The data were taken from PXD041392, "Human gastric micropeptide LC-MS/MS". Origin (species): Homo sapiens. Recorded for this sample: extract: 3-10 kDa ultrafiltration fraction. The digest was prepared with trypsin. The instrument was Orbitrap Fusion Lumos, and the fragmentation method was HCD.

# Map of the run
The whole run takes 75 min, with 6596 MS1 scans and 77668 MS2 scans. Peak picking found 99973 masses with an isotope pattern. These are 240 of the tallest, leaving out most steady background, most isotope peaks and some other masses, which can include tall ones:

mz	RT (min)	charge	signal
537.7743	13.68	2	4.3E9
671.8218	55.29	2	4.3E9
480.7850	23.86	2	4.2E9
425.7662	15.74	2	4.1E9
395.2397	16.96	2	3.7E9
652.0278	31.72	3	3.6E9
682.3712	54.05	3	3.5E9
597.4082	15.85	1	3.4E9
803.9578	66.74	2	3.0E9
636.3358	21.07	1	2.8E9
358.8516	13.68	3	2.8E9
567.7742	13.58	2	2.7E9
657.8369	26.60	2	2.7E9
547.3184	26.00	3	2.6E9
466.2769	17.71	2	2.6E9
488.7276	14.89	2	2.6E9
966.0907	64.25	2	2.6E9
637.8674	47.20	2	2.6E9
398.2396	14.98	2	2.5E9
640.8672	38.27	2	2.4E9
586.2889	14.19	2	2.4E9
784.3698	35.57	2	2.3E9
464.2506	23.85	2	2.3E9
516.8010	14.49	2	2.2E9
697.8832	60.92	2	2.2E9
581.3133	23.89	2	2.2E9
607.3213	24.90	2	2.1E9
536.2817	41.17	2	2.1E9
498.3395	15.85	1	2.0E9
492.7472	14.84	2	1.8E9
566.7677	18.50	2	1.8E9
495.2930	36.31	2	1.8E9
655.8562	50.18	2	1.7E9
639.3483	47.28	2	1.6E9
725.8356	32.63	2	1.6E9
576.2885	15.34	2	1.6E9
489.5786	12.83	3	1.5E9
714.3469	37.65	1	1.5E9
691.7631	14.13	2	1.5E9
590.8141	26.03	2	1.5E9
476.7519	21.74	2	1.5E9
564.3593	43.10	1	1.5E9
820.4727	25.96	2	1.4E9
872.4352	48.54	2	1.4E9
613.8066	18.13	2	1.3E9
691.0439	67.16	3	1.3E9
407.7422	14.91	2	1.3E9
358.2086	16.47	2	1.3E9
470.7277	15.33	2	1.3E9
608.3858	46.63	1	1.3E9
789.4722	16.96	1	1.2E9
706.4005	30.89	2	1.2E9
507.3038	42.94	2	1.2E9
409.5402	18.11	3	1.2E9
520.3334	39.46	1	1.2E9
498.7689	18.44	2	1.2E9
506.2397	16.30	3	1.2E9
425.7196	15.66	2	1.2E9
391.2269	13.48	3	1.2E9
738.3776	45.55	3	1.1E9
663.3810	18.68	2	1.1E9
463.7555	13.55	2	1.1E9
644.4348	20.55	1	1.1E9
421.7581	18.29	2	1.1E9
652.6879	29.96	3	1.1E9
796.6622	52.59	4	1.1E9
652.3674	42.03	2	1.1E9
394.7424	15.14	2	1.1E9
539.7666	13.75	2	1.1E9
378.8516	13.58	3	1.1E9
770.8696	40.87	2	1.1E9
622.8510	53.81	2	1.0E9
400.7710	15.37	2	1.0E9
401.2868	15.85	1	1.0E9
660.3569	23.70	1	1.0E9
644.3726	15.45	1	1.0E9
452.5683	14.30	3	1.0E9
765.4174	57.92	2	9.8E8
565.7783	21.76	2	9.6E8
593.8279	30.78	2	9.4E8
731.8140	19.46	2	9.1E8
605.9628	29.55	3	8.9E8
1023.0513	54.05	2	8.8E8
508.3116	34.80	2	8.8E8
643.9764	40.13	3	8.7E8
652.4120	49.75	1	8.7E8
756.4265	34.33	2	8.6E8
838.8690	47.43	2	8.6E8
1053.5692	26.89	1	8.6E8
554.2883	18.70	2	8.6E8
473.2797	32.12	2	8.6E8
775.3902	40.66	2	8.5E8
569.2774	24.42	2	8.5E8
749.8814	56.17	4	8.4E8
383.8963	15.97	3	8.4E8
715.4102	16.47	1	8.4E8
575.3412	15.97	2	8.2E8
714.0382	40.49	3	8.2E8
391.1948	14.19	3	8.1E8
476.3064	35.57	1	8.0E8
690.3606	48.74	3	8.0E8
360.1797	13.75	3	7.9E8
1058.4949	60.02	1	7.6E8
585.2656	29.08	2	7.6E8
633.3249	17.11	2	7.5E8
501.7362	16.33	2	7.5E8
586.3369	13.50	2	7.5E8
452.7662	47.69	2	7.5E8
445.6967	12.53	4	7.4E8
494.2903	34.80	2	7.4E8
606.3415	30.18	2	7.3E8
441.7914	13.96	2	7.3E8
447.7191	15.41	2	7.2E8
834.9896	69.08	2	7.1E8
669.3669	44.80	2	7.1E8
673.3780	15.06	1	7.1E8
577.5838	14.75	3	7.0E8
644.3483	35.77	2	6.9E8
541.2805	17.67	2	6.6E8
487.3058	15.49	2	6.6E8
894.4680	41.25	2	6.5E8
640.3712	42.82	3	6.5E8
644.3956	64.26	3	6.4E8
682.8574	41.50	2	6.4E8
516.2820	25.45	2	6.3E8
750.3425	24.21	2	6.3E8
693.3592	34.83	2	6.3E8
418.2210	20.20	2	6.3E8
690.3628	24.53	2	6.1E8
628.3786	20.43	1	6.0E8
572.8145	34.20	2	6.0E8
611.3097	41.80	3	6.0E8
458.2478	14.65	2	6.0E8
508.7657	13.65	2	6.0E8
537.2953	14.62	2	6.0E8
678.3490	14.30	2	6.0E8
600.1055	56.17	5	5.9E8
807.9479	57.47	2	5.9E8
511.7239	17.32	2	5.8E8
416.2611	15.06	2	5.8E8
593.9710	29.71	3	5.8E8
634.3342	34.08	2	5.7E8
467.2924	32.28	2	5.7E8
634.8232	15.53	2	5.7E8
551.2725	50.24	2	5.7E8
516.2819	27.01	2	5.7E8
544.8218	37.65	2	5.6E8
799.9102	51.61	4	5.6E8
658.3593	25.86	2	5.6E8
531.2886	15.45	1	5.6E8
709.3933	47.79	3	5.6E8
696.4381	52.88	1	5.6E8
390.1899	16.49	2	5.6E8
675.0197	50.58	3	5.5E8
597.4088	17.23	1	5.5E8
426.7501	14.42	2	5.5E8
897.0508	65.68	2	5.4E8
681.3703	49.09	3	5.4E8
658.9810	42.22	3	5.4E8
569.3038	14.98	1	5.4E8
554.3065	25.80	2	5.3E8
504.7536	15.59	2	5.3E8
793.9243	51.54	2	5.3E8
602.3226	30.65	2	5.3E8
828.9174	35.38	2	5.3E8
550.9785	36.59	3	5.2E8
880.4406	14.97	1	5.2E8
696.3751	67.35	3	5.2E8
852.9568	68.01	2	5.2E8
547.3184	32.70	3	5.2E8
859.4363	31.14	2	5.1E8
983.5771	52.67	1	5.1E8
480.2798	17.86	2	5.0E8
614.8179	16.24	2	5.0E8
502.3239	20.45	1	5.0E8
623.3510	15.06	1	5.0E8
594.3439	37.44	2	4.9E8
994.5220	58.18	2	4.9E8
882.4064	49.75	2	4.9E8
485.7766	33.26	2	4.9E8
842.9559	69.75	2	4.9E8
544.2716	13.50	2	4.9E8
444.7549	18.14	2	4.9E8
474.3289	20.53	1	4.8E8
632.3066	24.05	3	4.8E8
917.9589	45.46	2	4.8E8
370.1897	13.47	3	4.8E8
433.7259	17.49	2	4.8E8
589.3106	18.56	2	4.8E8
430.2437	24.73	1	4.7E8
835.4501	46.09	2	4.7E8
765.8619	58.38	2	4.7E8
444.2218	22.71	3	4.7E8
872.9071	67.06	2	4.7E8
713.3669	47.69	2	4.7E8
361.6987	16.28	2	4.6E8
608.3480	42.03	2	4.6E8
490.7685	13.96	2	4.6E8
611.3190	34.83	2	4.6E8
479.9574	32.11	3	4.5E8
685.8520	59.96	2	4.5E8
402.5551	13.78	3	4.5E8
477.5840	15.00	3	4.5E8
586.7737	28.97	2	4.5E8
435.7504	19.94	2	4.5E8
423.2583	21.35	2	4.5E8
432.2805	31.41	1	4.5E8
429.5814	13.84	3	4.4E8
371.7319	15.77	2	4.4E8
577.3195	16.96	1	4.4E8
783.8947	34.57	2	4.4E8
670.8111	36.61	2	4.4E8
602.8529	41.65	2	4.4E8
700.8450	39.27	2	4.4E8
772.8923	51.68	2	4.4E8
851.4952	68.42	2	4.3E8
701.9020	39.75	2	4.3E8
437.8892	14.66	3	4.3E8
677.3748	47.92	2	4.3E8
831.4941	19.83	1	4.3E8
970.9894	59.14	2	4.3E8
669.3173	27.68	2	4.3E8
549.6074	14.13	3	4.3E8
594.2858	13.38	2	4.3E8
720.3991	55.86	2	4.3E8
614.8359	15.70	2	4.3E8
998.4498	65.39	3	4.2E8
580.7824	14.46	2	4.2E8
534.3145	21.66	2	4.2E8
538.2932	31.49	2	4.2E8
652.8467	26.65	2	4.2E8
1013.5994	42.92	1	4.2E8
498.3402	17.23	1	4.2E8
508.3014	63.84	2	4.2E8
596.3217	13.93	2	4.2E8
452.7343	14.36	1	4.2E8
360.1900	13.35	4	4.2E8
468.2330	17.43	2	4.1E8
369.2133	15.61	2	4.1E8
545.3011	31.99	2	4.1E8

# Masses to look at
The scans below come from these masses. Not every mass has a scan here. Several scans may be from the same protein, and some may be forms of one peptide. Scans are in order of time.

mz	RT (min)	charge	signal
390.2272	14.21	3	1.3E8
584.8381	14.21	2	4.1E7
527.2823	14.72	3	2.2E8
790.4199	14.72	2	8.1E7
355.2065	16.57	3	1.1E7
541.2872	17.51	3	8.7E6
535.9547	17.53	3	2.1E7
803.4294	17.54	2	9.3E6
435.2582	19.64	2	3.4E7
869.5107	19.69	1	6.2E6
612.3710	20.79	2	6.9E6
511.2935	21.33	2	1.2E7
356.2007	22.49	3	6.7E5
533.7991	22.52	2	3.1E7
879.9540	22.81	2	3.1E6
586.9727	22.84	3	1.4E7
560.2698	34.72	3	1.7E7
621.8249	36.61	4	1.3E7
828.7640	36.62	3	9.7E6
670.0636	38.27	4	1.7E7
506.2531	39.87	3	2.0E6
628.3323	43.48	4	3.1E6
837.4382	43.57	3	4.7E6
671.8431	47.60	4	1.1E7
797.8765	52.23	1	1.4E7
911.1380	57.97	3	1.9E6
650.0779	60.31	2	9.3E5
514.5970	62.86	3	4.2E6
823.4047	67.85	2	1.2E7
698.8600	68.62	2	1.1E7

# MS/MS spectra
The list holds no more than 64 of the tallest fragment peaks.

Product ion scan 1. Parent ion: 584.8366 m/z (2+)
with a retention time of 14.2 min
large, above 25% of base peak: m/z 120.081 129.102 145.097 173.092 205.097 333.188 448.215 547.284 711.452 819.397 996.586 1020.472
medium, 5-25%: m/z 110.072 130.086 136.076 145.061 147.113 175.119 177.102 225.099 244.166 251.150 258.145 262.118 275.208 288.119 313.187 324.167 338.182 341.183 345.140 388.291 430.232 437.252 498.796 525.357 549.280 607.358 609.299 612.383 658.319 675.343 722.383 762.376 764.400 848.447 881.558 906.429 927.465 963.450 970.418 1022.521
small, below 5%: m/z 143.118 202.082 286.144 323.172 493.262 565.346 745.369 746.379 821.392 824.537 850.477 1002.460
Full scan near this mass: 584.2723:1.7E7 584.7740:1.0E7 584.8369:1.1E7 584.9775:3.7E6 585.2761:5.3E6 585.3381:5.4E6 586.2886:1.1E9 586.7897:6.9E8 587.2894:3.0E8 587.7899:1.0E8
Peptide call: TADGIVSHLKK
Posterior probability: 99%
Fragment assignments: 147.113 is y_1, 275.208 is y_2, 388.291 is y_3, 612.383 is y_5, 711.452 is y_6, 824.537 is y_7, 881.558 is y_8, 996.586 is y_9, 498.796 is y_9^2+, 173.092 is b_2, 288.119 is b_3, 345.140 is b_4, 129.102 is y_1-H2O, 130.086 is y_1-NH3, 145.097 is a_2, 324.167 is VSH internal, 338.182 is SHL internal, 437.252 is IVSH internal, 110.072 is immonium H
Apparently also in the isolation window: FGGSGSQVDSAR, 2+, precursor 584.27. Ions: 175.119 is y_1, 205.097 is b_2, 262.118 is b_3, 333.188 is y_3, 448.215 is y_4, 547.284 is y_5, 675.343 is y_6, 762.376 is y_7, 819.397 is y_8, 906.429 is y_9, 963.450 is y_10, 1020.472 is y_11

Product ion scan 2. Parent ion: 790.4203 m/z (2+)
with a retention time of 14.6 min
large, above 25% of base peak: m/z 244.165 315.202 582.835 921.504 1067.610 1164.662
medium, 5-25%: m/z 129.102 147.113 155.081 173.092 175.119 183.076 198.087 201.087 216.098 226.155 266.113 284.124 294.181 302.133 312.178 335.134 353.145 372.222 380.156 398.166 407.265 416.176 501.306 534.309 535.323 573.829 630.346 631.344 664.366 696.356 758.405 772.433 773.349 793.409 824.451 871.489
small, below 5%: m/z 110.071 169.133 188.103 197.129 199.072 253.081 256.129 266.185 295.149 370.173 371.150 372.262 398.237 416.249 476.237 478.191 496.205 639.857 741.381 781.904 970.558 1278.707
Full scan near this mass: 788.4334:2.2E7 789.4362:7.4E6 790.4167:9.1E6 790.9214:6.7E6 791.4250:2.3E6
Peptide call: EATNPPVIQEEKPK
Posterior probability: 99%
Fragment assignments: 147.113 is y_1, 244.165 is y_2, 372.262 is y_3, 501.306 is y_4, 630.346 is y_5, 758.405 is y_6, 871.489 is y_7, 970.558 is y_8, 1067.610 is y_9, 534.309 is y_9^2+, 1164.662 is y_10, 582.835 is y_10^2+, 1278.707 is y_11, 639.857 is y_11^2+, 201.087 is b_2, 302.133 is b_3, 416.176 is b_4, 129.102 is y_1-H2O, 226.155 is y_2-H2O, 741.381 is y_6-NH3, 573.829 is y_10-H2O^2+, 631.344 is y_11-NH3^2+, 183.076 is b_2-H2O, 284.124 is b_3-H2O, 398.166 is b_4-H2O, 496.205 is b_5-NH3, 173.092 is a_2, 781.904 is p-NH3^2+, 169.133 is PV-CO internal, 188.103 is TN-CO internal, 197.129 is PV internal, 198.087 is TN-H2O internal, 216.098 is TN internal, 294.181 is PPV internal, 407.265 is PPVI internal, 535.323 is PPVIQ internal, 664.366 is PPVIQE internal, 696.356 is PVIQEE internal

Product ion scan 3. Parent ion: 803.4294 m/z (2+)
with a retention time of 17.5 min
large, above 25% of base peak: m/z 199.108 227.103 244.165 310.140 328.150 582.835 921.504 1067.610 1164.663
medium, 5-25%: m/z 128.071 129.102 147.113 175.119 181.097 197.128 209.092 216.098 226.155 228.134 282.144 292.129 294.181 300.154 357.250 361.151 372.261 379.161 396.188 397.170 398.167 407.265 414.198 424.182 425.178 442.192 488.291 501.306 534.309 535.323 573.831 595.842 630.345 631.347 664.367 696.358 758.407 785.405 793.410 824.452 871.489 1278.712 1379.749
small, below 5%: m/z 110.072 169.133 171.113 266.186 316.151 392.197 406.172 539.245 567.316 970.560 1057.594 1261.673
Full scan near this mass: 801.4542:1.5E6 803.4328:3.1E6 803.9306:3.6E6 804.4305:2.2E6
Compared with scan 2, the neutral mass is about 26.02 Da heavier. The peaks in common include that scan's y_6, y_7, y_8, y_9, y_9^2+, y_10, y_10^2+ and y_11. Shifted by that mass: scan 2's b_2 to 227.103, b_3 to 328.150, b_4 to 442.192.
Peptide call: (+26)-EATNPPVIQEEKPK
Posterior probability: 85%
Fragment assignments: 147.113 is y_1, 244.165 is y_2, 372.261 is y_3, 501.306 is y_4, 630.345 is y_5, 758.407 is y_6, 871.489 is y_7, 970.560 is y_8, 1067.610 is y_9, 534.309 is y_9^2+, 1164.663 is y_10, 582.835 is y_10^2+, 1278.712 is y_11, 1379.749 is y_12, 227.103 is b_2, 328.150 is b_3, 442.192 is b_4, 539.245 is b_5, 129.102 is y_1-H2O, 226.155 is y_2-H2O, 573.831 is y_10-H2O^2+, 1261.673 is y_11-NH3, 631.347 is y_11-NH3^2+, 209.092 is b_2-H2O, 310.140 is b_3-H2O, 424.182 is b_4-H2O, 128.071 is a_1, 199.108 is a_2, 300.154 is a_3, 414.198 is a_4, 169.133 is PV-CO internal, 197.128 is PV internal, 216.098 is TN internal, 294.181 is PPV internal, 407.265 is PPVI internal, 535.323 is PPVIQ internal, 567.316 is PVIQE internal, 664.367 is PPVIQE internal, 696.358 is PVIQEE internal

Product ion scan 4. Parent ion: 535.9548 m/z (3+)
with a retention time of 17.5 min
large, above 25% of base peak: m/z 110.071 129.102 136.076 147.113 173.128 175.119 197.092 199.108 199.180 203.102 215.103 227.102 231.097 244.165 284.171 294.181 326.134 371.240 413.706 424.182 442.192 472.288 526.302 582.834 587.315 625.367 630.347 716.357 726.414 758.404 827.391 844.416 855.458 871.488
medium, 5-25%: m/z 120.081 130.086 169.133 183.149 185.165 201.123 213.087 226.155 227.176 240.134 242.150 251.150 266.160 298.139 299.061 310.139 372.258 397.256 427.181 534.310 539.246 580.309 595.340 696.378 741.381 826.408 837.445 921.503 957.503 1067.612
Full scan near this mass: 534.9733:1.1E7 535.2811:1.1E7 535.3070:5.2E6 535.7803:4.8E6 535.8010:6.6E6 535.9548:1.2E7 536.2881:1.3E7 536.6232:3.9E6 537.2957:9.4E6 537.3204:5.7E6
Same neutral mass as scan 3, in a different charge state and at about the same time. Recurring here: that scan's y_2, y_3, y_5, y_6, y_7, y_9, y_9^2+ and y_10^2+.
Peptide call: (+26)-EATNPPVIQEEKPK
Posterior probability: 85%
Fragment assignments: 147.113 is y_1, 244.165 is y_2, 372.258 is y_3, 630.347 is y_5, 758.404 is y_6, 871.488 is y_7, 1067.612 is y_9, 534.310 is y_9^2+, 582.834 is y_10^2+, 227.102 is b_2, 442.192 is b_4, 539.246 is b_5, 129.102 is y_1-H2O, 130.086 is y_1-NH3, 226.155 is y_2-H2O, 242.150 is y_4-H2O^2+, 741.381 is y_6-NH3, 310.139 is b_3-H2O, 424.182 is b_4-H2O, 199.108 is a_2, 294.181 is PPV internal

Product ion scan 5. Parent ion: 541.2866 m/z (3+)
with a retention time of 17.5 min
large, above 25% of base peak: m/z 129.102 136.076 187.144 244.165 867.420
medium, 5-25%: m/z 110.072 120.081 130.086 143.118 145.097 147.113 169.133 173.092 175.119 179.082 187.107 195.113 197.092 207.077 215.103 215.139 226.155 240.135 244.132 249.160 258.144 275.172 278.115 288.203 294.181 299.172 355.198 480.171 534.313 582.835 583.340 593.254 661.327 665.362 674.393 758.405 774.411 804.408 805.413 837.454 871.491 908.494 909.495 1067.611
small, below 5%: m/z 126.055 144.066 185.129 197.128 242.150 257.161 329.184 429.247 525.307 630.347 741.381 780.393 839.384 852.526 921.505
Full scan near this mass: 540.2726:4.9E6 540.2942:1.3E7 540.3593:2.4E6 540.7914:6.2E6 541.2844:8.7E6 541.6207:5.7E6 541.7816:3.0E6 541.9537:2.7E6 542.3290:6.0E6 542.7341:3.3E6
Relative to scan 2, this peptide measures about 42.01 Da heavier. The peaks in common include that scan's y_1, y_2, y_5, y_6, y_7, y_9, y_9^2+ and y_10^2+.
Peptide call: (ac)-EATNPPVIQEEKPK
Posterior probability: 80%
Fragment assignments: 147.113 is y_1, 244.165 is y_2, 630.347 is y_5, 758.405 is y_6, 871.491 is y_7, 1067.611 is y_9, 534.313 is y_9^2+, 582.835 is y_10^2+, 129.102 is y_1-H2O, 130.086 is y_1-NH3, 226.155 is y_2-H2O, 242.150 is y_4-H2O^2+, 741.381 is y_6-NH3, 525.307 is y_9-H2O^2+, 144.066 is a_1, 215.103 is a_2, 294.181 is PPV internal, 355.198 is EKP internal, 583.340 is y_10^2+ isotope

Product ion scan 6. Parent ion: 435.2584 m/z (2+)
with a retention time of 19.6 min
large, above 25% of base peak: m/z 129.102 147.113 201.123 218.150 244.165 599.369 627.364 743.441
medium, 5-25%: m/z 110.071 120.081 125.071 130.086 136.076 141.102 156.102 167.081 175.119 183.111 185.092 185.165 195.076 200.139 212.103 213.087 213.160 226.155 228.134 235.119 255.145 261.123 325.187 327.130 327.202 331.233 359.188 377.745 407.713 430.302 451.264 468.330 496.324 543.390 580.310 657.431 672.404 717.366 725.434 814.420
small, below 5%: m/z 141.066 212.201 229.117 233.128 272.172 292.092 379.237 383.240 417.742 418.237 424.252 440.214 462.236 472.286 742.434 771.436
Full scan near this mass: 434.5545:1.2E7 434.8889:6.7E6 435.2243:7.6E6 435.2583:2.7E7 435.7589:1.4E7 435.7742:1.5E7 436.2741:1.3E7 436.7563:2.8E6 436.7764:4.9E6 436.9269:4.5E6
Peptide call: DPNIVIAK
Posterior probability: 99%
Fragment assignments: 147.113 is y_1, 218.150 is y_2, 331.233 is y_3, 430.302 is y_4, 543.390 is y_5, 657.431 is y_6, 377.745 is y_7^2+, 213.087 is b_2, 327.130 is b_3, 440.214 is b_4, 129.102 is y_1-H2O, 130.086 is y_1-NH3, 200.139 is y_2-H2O, 201.123 is y_2-NH3, 195.076 is b_2-H2O, 185.092 is a_2, 325.187 is PNI internal, 327.202 is NIV internal, 424.252 is PNIV internal
Apparently also in the isolation window: DIASTPHELYR, 3+, precursor 434.55. Ions: 175.119 is y_1, 229.117 is b_2, 451.264 is y_3, 580.310 is y_4, 717.366 is y_5, 814.420 is y_6

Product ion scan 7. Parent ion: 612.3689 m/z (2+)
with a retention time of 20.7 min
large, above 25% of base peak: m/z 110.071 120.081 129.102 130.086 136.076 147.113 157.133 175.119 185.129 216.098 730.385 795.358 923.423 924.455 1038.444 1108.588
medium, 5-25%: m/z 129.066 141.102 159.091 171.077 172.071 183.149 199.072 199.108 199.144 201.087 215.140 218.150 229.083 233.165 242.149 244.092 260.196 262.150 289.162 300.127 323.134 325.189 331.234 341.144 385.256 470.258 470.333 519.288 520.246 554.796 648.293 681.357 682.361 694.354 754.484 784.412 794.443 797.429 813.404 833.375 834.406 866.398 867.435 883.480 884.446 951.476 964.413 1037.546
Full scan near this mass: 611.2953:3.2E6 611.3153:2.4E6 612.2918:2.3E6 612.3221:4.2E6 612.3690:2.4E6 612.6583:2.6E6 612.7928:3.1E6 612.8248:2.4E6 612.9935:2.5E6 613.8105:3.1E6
Peptide call: (+26)-LSKDPNIVIAK
Posterior probability: 35%
Fragment assignments: 147.113 is y_1, 218.150 is y_2, 331.234 is y_3, 754.484 is y_7, 470.258 is b_4, 681.357 is b_6, 794.443 is b_7, 129.102 is y_1-H2O, 130.086 is y_1-NH3, 199.144 is a_2

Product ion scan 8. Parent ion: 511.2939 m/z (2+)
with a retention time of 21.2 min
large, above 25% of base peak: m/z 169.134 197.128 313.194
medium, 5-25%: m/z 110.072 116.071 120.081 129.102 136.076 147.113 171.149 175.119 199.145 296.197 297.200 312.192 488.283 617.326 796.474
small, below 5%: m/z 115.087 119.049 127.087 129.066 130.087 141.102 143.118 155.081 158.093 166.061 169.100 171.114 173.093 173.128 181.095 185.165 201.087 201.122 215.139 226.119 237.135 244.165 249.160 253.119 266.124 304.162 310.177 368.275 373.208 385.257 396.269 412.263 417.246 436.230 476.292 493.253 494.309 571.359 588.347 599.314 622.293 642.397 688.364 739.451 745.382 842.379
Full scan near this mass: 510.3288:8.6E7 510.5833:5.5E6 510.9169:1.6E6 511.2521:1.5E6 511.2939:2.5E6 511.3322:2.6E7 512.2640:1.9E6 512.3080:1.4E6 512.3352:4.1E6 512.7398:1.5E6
Peptide call: (+26)-QAGPASVPLR
Posterior probability: 40%
Fragment assignments: 175.119 is y_1, 385.257 is y_3, 571.359 is y_5, 642.397 is y_6, 739.451 is y_7, 796.474 is y_8, 155.081 is b_1, 226.119 is b_2, 158.093 is y_1-NH3, 127.087 is a_1

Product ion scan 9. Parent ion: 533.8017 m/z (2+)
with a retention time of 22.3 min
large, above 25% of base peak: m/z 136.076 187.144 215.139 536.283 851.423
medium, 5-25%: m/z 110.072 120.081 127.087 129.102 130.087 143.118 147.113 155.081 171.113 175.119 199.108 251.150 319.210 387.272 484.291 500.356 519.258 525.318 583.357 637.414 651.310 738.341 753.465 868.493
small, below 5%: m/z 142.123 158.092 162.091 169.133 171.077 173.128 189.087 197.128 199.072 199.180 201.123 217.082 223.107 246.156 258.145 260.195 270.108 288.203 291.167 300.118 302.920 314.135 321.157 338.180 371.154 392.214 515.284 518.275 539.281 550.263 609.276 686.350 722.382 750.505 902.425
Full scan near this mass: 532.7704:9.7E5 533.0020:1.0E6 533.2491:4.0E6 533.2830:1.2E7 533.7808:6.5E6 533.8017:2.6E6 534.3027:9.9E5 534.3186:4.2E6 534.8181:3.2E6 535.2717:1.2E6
Peptide call: (+26)-TADGIVSHLK
Posterior probability: 40%
Fragment assignments: 147.113 is y_1, 260.195 is y_2, 484.291 is y_4, 583.357 is y_5, 753.465 is y_7, 868.493 is y_8, 199.108 is b_2, 314.135 is b_3, 371.154 is b_4, 129.102 is y_1-H2O, 130.087 is y_1-NH3, 171.113 is a_2, 110.072 is immonium H

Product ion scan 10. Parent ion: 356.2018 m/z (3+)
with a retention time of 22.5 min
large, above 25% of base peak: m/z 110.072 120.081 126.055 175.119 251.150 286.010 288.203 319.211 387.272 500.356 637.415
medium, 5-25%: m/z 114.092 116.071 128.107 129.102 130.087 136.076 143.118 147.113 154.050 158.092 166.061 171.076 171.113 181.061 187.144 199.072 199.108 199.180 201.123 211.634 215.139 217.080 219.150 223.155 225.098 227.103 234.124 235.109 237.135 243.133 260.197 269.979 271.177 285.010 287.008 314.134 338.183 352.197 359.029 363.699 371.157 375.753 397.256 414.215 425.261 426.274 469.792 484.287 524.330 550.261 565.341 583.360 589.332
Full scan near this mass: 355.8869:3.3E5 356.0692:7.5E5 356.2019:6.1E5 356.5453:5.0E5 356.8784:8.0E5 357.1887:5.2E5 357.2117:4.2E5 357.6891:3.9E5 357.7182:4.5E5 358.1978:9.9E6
Peptide call: (+26)-TADGIVSHLK
Posterior probability: 70%
Fragment assignments: 147.113 is y_1, 260.197 is y_2, 397.256 is y_3, 484.287 is y_4, 583.360 is y_5, 199.108 is b_2, 314.134 is b_3, 371.157 is b_4, 129.102 is y_1-H2O, 130.087 is y_1-NH3, 565.341 is y_5-H2O, 171.113 is a_2, 110.072 is immonium H

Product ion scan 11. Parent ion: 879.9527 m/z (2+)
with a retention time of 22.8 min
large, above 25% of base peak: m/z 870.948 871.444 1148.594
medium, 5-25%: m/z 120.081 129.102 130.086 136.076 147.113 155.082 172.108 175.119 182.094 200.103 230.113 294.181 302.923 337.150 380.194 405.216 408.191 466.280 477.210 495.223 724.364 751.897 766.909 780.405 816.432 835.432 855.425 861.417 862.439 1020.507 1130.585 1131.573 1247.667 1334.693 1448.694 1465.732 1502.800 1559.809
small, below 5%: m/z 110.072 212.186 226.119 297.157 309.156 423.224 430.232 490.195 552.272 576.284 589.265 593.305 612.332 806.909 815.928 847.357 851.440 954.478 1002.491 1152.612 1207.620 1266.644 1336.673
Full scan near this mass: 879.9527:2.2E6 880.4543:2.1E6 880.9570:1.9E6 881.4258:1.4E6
Peptide call: QAGPASVPLRTEEEFK
Posterior probability: 99%
Fragment assignments: 147.113 is y_1, 294.181 is y_2, 423.224 is y_3, 552.272 is y_4, 1148.594 is y_9, 1247.667 is y_10, 1334.693 is y_11, 1502.800 is y_13, 751.897 is y_13^2+, 1559.809 is y_14, 780.405 is y_14^2+, 815.928 is y_15^2+, 200.103 is b_2, 1336.673 is b_13, 1465.732 is b_14, 806.909 is b_15^2+, 129.102 is y_1-H2O, 130.086 is y_1-NH3, 405.216 is y_3-H2O, 1130.585 is y_9-H2O, 1131.573 is y_9-NH3, 182.094 is b_2-H2O, 337.150 is b_4-NH3, 408.191 is b_5-NH3, 495.223 is b_6-NH3, 593.305 is b_7-H2O, 1448.694 is b_14-NH3, 724.364 is b_14-H2O^2+, 172.108 is a_2, 870.948 is p-H2O^2+, 871.444 is p-NH3^2+, 155.082 is GP internal, 226.119 is AGP internal, 297.157 is AGPA internal, 120.081 is immonium F, 816.432 is y_15^2+ isotope

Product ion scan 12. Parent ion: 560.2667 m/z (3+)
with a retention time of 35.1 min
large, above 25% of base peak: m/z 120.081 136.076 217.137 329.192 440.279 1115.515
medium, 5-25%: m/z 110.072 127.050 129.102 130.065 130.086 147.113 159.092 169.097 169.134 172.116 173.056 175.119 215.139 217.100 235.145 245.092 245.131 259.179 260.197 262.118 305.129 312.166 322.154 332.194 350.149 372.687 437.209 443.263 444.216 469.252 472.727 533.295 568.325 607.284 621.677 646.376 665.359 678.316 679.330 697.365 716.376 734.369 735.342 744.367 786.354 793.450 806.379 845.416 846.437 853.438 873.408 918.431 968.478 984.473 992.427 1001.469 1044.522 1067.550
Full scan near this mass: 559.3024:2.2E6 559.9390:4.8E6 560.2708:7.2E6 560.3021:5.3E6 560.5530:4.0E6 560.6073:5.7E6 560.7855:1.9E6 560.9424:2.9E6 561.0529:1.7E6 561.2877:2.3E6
Peptide call: (+26)-IFRDGEEAGAYDGPR
Posterior probability: 65%
Fragment assignments: 175.119 is y_1, 329.192 is y_3, 444.216 is y_4, 607.284 is y_5, 678.316 is y_6, 735.342 is y_7, 806.379 is y_8, 744.367 is b_6, 372.687 is b_6^2+, 873.408 is b_7, 437.209 is b_7^2+, 472.727 is b_8^2+, 1001.469 is b_9, 312.166 is y_3-NH3, 259.179 is a_2, 716.376 is a_6, 845.416 is a_7, 120.081 is immonium F, 136.076 is immonium Y

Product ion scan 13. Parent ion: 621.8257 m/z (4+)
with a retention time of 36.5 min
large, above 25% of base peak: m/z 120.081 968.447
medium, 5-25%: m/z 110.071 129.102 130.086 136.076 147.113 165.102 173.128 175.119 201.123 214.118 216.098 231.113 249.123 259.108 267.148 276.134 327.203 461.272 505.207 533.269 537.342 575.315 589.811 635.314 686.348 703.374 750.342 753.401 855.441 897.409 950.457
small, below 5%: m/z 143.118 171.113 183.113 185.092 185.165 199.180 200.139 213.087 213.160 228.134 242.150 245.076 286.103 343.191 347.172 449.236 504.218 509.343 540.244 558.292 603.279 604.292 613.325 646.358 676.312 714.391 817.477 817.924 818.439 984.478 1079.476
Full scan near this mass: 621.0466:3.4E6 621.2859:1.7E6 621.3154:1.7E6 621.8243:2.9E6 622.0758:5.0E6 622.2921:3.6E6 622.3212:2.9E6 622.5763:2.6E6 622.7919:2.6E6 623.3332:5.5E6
Peptide call: LGIQTDDKGHIIVDEFQNTNVK
Posterior probability: 90%
Fragment assignments: 147.113 is y_1, 461.272 is y_4, 575.315 is y_5, 703.374 is y_6, 171.113 is b_2, 533.269 is b_10^2+, 589.811 is b_11^2+, 646.358 is b_12^2+, 753.401 is b_14^2+, 817.924 is b_15^2+, 129.102 is y_1-H2O, 130.086 is y_1-NH3, 558.292 is y_5-NH3, 686.348 is y_6-NH3, 143.118 is a_2, 185.165 is IV-CO internal, 213.160 is IV internal, 214.118 is NV internal, 216.098 is NT internal, 242.150 is IQ internal, 245.076 is DE internal, 276.134 is FQ internal, 110.071 is immonium H, 120.081 is immonium F

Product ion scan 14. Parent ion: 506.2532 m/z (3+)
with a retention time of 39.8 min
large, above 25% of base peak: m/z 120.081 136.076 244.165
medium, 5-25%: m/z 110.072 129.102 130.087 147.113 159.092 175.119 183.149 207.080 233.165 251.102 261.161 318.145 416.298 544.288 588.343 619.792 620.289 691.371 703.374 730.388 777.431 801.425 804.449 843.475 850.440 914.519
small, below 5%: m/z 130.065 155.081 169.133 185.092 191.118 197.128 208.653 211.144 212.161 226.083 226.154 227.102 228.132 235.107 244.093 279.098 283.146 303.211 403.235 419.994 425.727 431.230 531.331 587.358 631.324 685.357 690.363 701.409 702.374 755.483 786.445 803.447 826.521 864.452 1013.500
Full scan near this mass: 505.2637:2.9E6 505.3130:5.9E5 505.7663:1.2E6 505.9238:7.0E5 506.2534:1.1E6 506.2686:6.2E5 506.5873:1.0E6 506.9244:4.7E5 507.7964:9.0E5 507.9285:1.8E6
Peptide call: FLQDYFDGN(deam)LKR
Posterior probability: 99%
Fragment assignments: 175.119 is y_1, 303.211 is y_2, 416.298 is y_3, 208.653 is y_3^2+, 531.331 is y_4, 588.343 is y_5, 703.374 is y_6, 850.440 is y_7, 425.727 is y_7^2+, 1013.500 is y_8, 261.161 is b_2, 685.357 is y_6-H2O, 619.792 is y_10-H2O^2+, 620.289 is y_10-NH3^2+, 233.165 is a_2, 244.093 is QD internal, 251.102 is DY-CO internal, 279.098 is DY internal, 120.081 is immonium F, 136.076 is immonium Y

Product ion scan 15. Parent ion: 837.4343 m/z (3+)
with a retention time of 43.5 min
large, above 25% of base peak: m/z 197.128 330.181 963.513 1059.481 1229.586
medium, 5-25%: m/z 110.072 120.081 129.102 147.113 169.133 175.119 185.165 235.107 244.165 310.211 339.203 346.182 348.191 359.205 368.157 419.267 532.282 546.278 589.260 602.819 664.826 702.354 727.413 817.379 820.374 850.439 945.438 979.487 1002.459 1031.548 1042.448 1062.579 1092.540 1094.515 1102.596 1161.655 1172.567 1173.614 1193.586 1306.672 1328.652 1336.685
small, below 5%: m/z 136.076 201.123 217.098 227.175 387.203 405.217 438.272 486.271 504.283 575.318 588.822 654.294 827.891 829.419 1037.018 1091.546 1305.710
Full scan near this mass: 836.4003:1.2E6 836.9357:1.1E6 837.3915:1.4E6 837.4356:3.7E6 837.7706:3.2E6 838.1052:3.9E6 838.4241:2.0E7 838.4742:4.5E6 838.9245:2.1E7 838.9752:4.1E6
Relative to scan 13, the neutral mass is about 26.01 Da heavier. Shared peaks include scan 13's y_1 and y_5. Moved by the same mass, divided by the ion's charge: scan 13's b_10^2+ to 546.278, b_11^2+ to 602.819.
Peptide call: (+26)-LGIQTDDKGHIIVDEFQNTNVK
Posterior probability: 85%
Fragment assignments: 147.113 is y_1, 575.318 is y_5, 850.439 is y_7, 979.487 is y_8, 1094.515 is y_9, 1193.586 is y_10, 1306.672 is y_11, 1037.018 is y_18^2+, 197.128 is b_2, 310.211 is b_3, 438.272 is b_4, 1091.546 is b_10, 546.278 is b_10^2+, 602.819 is b_11^2+, 129.102 is y_1-H2O, 1092.540 is y_19-NH3^2+, 169.133 is a_2, 110.072 is immonium H, 120.081 is immonium F

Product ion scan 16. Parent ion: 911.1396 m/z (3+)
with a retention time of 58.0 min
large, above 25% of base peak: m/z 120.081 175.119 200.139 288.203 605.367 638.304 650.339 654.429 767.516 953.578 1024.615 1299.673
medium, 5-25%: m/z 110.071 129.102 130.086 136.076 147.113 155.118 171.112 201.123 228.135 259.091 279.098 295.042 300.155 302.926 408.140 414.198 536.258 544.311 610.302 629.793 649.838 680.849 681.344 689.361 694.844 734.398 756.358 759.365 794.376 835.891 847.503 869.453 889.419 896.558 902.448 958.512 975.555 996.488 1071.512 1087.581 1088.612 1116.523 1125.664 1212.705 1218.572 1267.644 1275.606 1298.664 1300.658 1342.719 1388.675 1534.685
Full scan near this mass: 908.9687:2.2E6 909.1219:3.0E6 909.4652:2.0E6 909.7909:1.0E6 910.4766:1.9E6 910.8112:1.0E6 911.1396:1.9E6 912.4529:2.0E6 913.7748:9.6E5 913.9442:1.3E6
Peptide call: KTFSHELS(fo)DFGLESTAGEIPVVAIR
Posterior probability: 15%
Other contenders: KTFS(fo)HELSDFGLESTAGEIPVVAIR, probability 15%; KT(fo)FSHELSDFGLESTAGEIPVVAIR, probability 5%
Fragment assignments, assuming the first: 175.119 is y_1, 288.203 is y_2, 654.429 is y_6, 767.516 is y_7, 896.558 is y_8, 953.578 is y_9, 1024.615 is y_10, 1125.664 is y_11, 1212.705 is y_12, 300.155 is GLE internal, 110.071 is immonium H, 120.081 is immonium F

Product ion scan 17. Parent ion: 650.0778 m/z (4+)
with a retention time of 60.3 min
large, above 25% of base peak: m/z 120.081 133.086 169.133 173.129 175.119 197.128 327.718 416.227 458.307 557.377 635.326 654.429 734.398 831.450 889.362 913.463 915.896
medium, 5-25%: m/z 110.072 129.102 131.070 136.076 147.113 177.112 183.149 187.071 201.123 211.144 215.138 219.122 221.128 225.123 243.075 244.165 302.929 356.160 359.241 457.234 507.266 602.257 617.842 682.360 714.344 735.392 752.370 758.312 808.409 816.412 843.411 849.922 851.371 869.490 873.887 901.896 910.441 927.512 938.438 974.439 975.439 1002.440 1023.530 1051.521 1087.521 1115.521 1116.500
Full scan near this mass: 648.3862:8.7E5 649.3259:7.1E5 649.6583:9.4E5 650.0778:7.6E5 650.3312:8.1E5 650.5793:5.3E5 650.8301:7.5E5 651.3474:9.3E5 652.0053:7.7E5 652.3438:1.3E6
Peptide call: TFSHELSDFGLESTAGEIPVVAIR and a sodium ion in place of a proton (+21.982 Da), position not fixed by the fragments
Posterior probability: 40%
Fragment assignments: 175.119 is y_1, 359.241 is y_3, 458.307 is y_4, 557.377 is y_5, 654.429 is y_6, 327.718 is y_6^2+, 617.842 is y_12^2+, 682.360 is y_13^2+, 602.257 is b_5, 915.896 is b_17^2+, 221.128 is a_2, 110.072 is immonium H, 120.081 is immonium F

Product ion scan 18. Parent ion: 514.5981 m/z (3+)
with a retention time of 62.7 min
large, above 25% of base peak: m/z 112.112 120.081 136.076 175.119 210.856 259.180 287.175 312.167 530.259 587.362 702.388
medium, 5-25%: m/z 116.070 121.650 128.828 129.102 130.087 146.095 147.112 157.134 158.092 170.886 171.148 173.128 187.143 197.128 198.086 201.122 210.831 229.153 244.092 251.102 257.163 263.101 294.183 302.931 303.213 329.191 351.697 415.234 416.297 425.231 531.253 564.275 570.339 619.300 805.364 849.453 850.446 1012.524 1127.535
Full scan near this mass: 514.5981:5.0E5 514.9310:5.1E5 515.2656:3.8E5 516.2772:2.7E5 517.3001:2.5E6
Relative to scan 14, the neutral mass is about 25.03 Da heavier. The peaks in common include scan 14's y_1, y_2 and y_3.
Peptide call: (+26)-FLQDYFDGNLKR
Posterior probability: 90%
Fragment assignments: 175.119 is y_1, 303.213 is y_2, 416.297 is y_3, 587.362 is y_5, 294.183 is y_5^2+, 702.388 is y_6, 351.697 is y_6^2+, 849.453 is y_7, 425.231 is y_7^2+, 1012.524 is y_8, 1127.535 is y_9, 564.275 is y_9^2+, 287.175 is b_2, 415.234 is b_3, 530.259 is b_4, 158.092 is y_1-NH3, 257.163 is y_4-NH3^2+, 570.339 is y_5-NH3, 619.300 is y_10-H2O^2+, 146.095 is a_1, 259.180 is a_2, 244.092 is QD internal, 263.101 is FD internal, 120.081 is immonium F, 136.076 is immonium Y

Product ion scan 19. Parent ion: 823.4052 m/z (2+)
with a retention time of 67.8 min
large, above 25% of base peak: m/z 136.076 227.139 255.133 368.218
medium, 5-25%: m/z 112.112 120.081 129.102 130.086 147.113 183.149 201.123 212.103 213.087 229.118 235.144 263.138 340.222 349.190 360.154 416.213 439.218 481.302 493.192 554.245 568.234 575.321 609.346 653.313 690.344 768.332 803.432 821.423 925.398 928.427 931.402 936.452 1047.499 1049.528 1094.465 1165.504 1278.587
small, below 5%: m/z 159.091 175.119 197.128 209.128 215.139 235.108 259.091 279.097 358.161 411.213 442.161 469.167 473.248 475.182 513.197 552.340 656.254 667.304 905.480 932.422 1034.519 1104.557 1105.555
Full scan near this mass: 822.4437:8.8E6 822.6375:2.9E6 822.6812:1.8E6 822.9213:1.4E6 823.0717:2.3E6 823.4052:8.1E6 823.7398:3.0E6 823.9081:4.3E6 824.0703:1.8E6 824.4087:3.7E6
Peptide call: (+26)-DLLIAYYDVDYEK
Posterior probability: 85%
Fragment assignments: 147.113 is y_1, 439.218 is y_3, 554.245 is y_4, 653.313 is y_5, 768.332 is y_6, 931.402 is y_7, 1094.465 is y_8, 1165.504 is y_9, 1278.587 is y_10, 255.133 is b_2, 368.218 is b_3, 481.302 is b_4, 552.340 is b_5, 129.102 is y_1-H2O, 130.086 is y_1-NH3, 227.139 is a_2, 340.222 is a_3, 235.108 is AY internal, 279.097 is YD internal, 442.161 is YYD internal, 493.192 is YDVD internal, 513.197 is AYYD internal, 136.076 is immonium Y

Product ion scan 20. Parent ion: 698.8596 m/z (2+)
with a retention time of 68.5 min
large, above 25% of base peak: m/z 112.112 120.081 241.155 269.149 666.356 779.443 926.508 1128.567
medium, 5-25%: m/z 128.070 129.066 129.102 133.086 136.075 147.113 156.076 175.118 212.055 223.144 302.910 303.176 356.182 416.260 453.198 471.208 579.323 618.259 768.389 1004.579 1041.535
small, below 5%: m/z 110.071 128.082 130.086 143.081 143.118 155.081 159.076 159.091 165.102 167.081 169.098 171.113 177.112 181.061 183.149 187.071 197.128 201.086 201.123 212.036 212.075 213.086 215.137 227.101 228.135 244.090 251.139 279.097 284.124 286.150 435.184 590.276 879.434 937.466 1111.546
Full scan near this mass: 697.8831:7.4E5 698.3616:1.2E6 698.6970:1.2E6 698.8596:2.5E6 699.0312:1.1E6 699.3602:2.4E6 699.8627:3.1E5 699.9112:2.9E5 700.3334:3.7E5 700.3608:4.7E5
Peptide call: (+26)-ELSDFISYLQR
Posterior probability: 80%
Fragment assignments: 175.118 is y_1, 303.176 is y_2, 416.260 is y_3, 579.323 is y_4, 666.356 is y_5, 779.443 is y_6, 926.508 is y_7, 1041.535 is y_8, 1128.567 is y_9, 269.149 is b_2, 356.182 is b_3, 471.208 is b_4, 286.150 is y_2-NH3, 1111.546 is y_9-NH3, 251.139 is b_2-H2O, 453.198 is b_4-H2O, 128.070 is a_1, 241.155 is a_2, 201.123 is LS internal, 120.081 is immonium F, 136.075 is immonium Y

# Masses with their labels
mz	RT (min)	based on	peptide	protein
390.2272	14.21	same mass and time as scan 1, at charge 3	TADGIVSHLKK	PDIA3
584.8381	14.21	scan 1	TADGIVSHLKK	PDIA3
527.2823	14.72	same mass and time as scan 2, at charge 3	EATNPPVIQEEKPK	PDIA3
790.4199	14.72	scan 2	EATNPPVIQEEKPK	PDIA3
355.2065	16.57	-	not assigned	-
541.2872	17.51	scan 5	(ac)-EATNPPVIQEEKPK (uncertain)	PDIA3, if the peptide is right
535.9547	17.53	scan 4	(+26)-EATNPPVIQEEKPK	PDIA3
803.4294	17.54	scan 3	(+26)-EATNPPVIQEEKPK	PDIA3
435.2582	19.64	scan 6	DPNIVIAK	PDIA3
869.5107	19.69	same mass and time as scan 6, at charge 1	DPNIVIAK	PDIA3
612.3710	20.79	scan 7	(+26)-LSKDPNIVIAK (only a guess)	PDIA3, if the peptide is right
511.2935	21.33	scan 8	(+26)-QAGPASVPLR (only a guess)	PDIA3, if the peptide is right
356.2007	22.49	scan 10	(+26)-TADGIVSHLK (uncertain)	PDIA3, if the peptide is right
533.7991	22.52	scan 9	(+26)-TADGIVSHLK (only a guess)	PDIA3, if the peptide is right
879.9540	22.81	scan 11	QAGPASVPLRTEEEFK	PDIA3
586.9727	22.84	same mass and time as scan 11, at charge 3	QAGPASVPLRTEEEFK	PDIA3
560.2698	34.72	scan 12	(+26)-IFRDGEEAGAYDGPR (uncertain)	PDIA3, if the peptide is right
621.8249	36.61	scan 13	LGIQTDDKGHIIVDEFQNTNVK	GSR
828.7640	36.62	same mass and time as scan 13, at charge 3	LGIQTDDKGHIIVDEFQNTNVK	GSR
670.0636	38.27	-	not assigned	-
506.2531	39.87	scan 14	FLQDYFDGN(deam)LKR	PDIA3
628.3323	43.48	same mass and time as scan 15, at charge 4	(+26)-LGIQTDDKGHIIVDEFQNTNVK	GSR
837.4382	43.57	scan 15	(+26)-LGIQTDDKGHIIVDEFQNTNVK	GSR
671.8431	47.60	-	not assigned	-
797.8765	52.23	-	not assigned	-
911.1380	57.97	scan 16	KTFSHELS(fo)DFGLESTAGEIPVVAIR (only a guess)	PDIA3, if the peptide is right
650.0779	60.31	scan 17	TFSHELSDFGLESTAGEIPVVAIR with a sodium ion in place of a proton (+21.982 Da) (unlocalised) (only a guess)	PDIA3, if the peptide is right
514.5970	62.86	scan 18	(+26)-FLQDYFDGNLKR	PDIA3
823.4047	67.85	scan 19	(+26)-DLLIAYYDVDYEK	PDIA3
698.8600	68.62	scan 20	(+26)-ELSDFISYLQR (uncertain)	PDIA3, if the peptide is right

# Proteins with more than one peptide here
- Scans 1, 2, 3, 4, 6, 11, 14, 18 and 19: 6 peptides of Protein disulfide-isomerase A3 (PDIA3, P30101). These scans cover residues 120-146, 259-271, 352-363, 426-433 and 483-496 of its 505 residues. Scans 5, 7, 8, 9, 10, 12, 16, 17 and 20 may belong here too.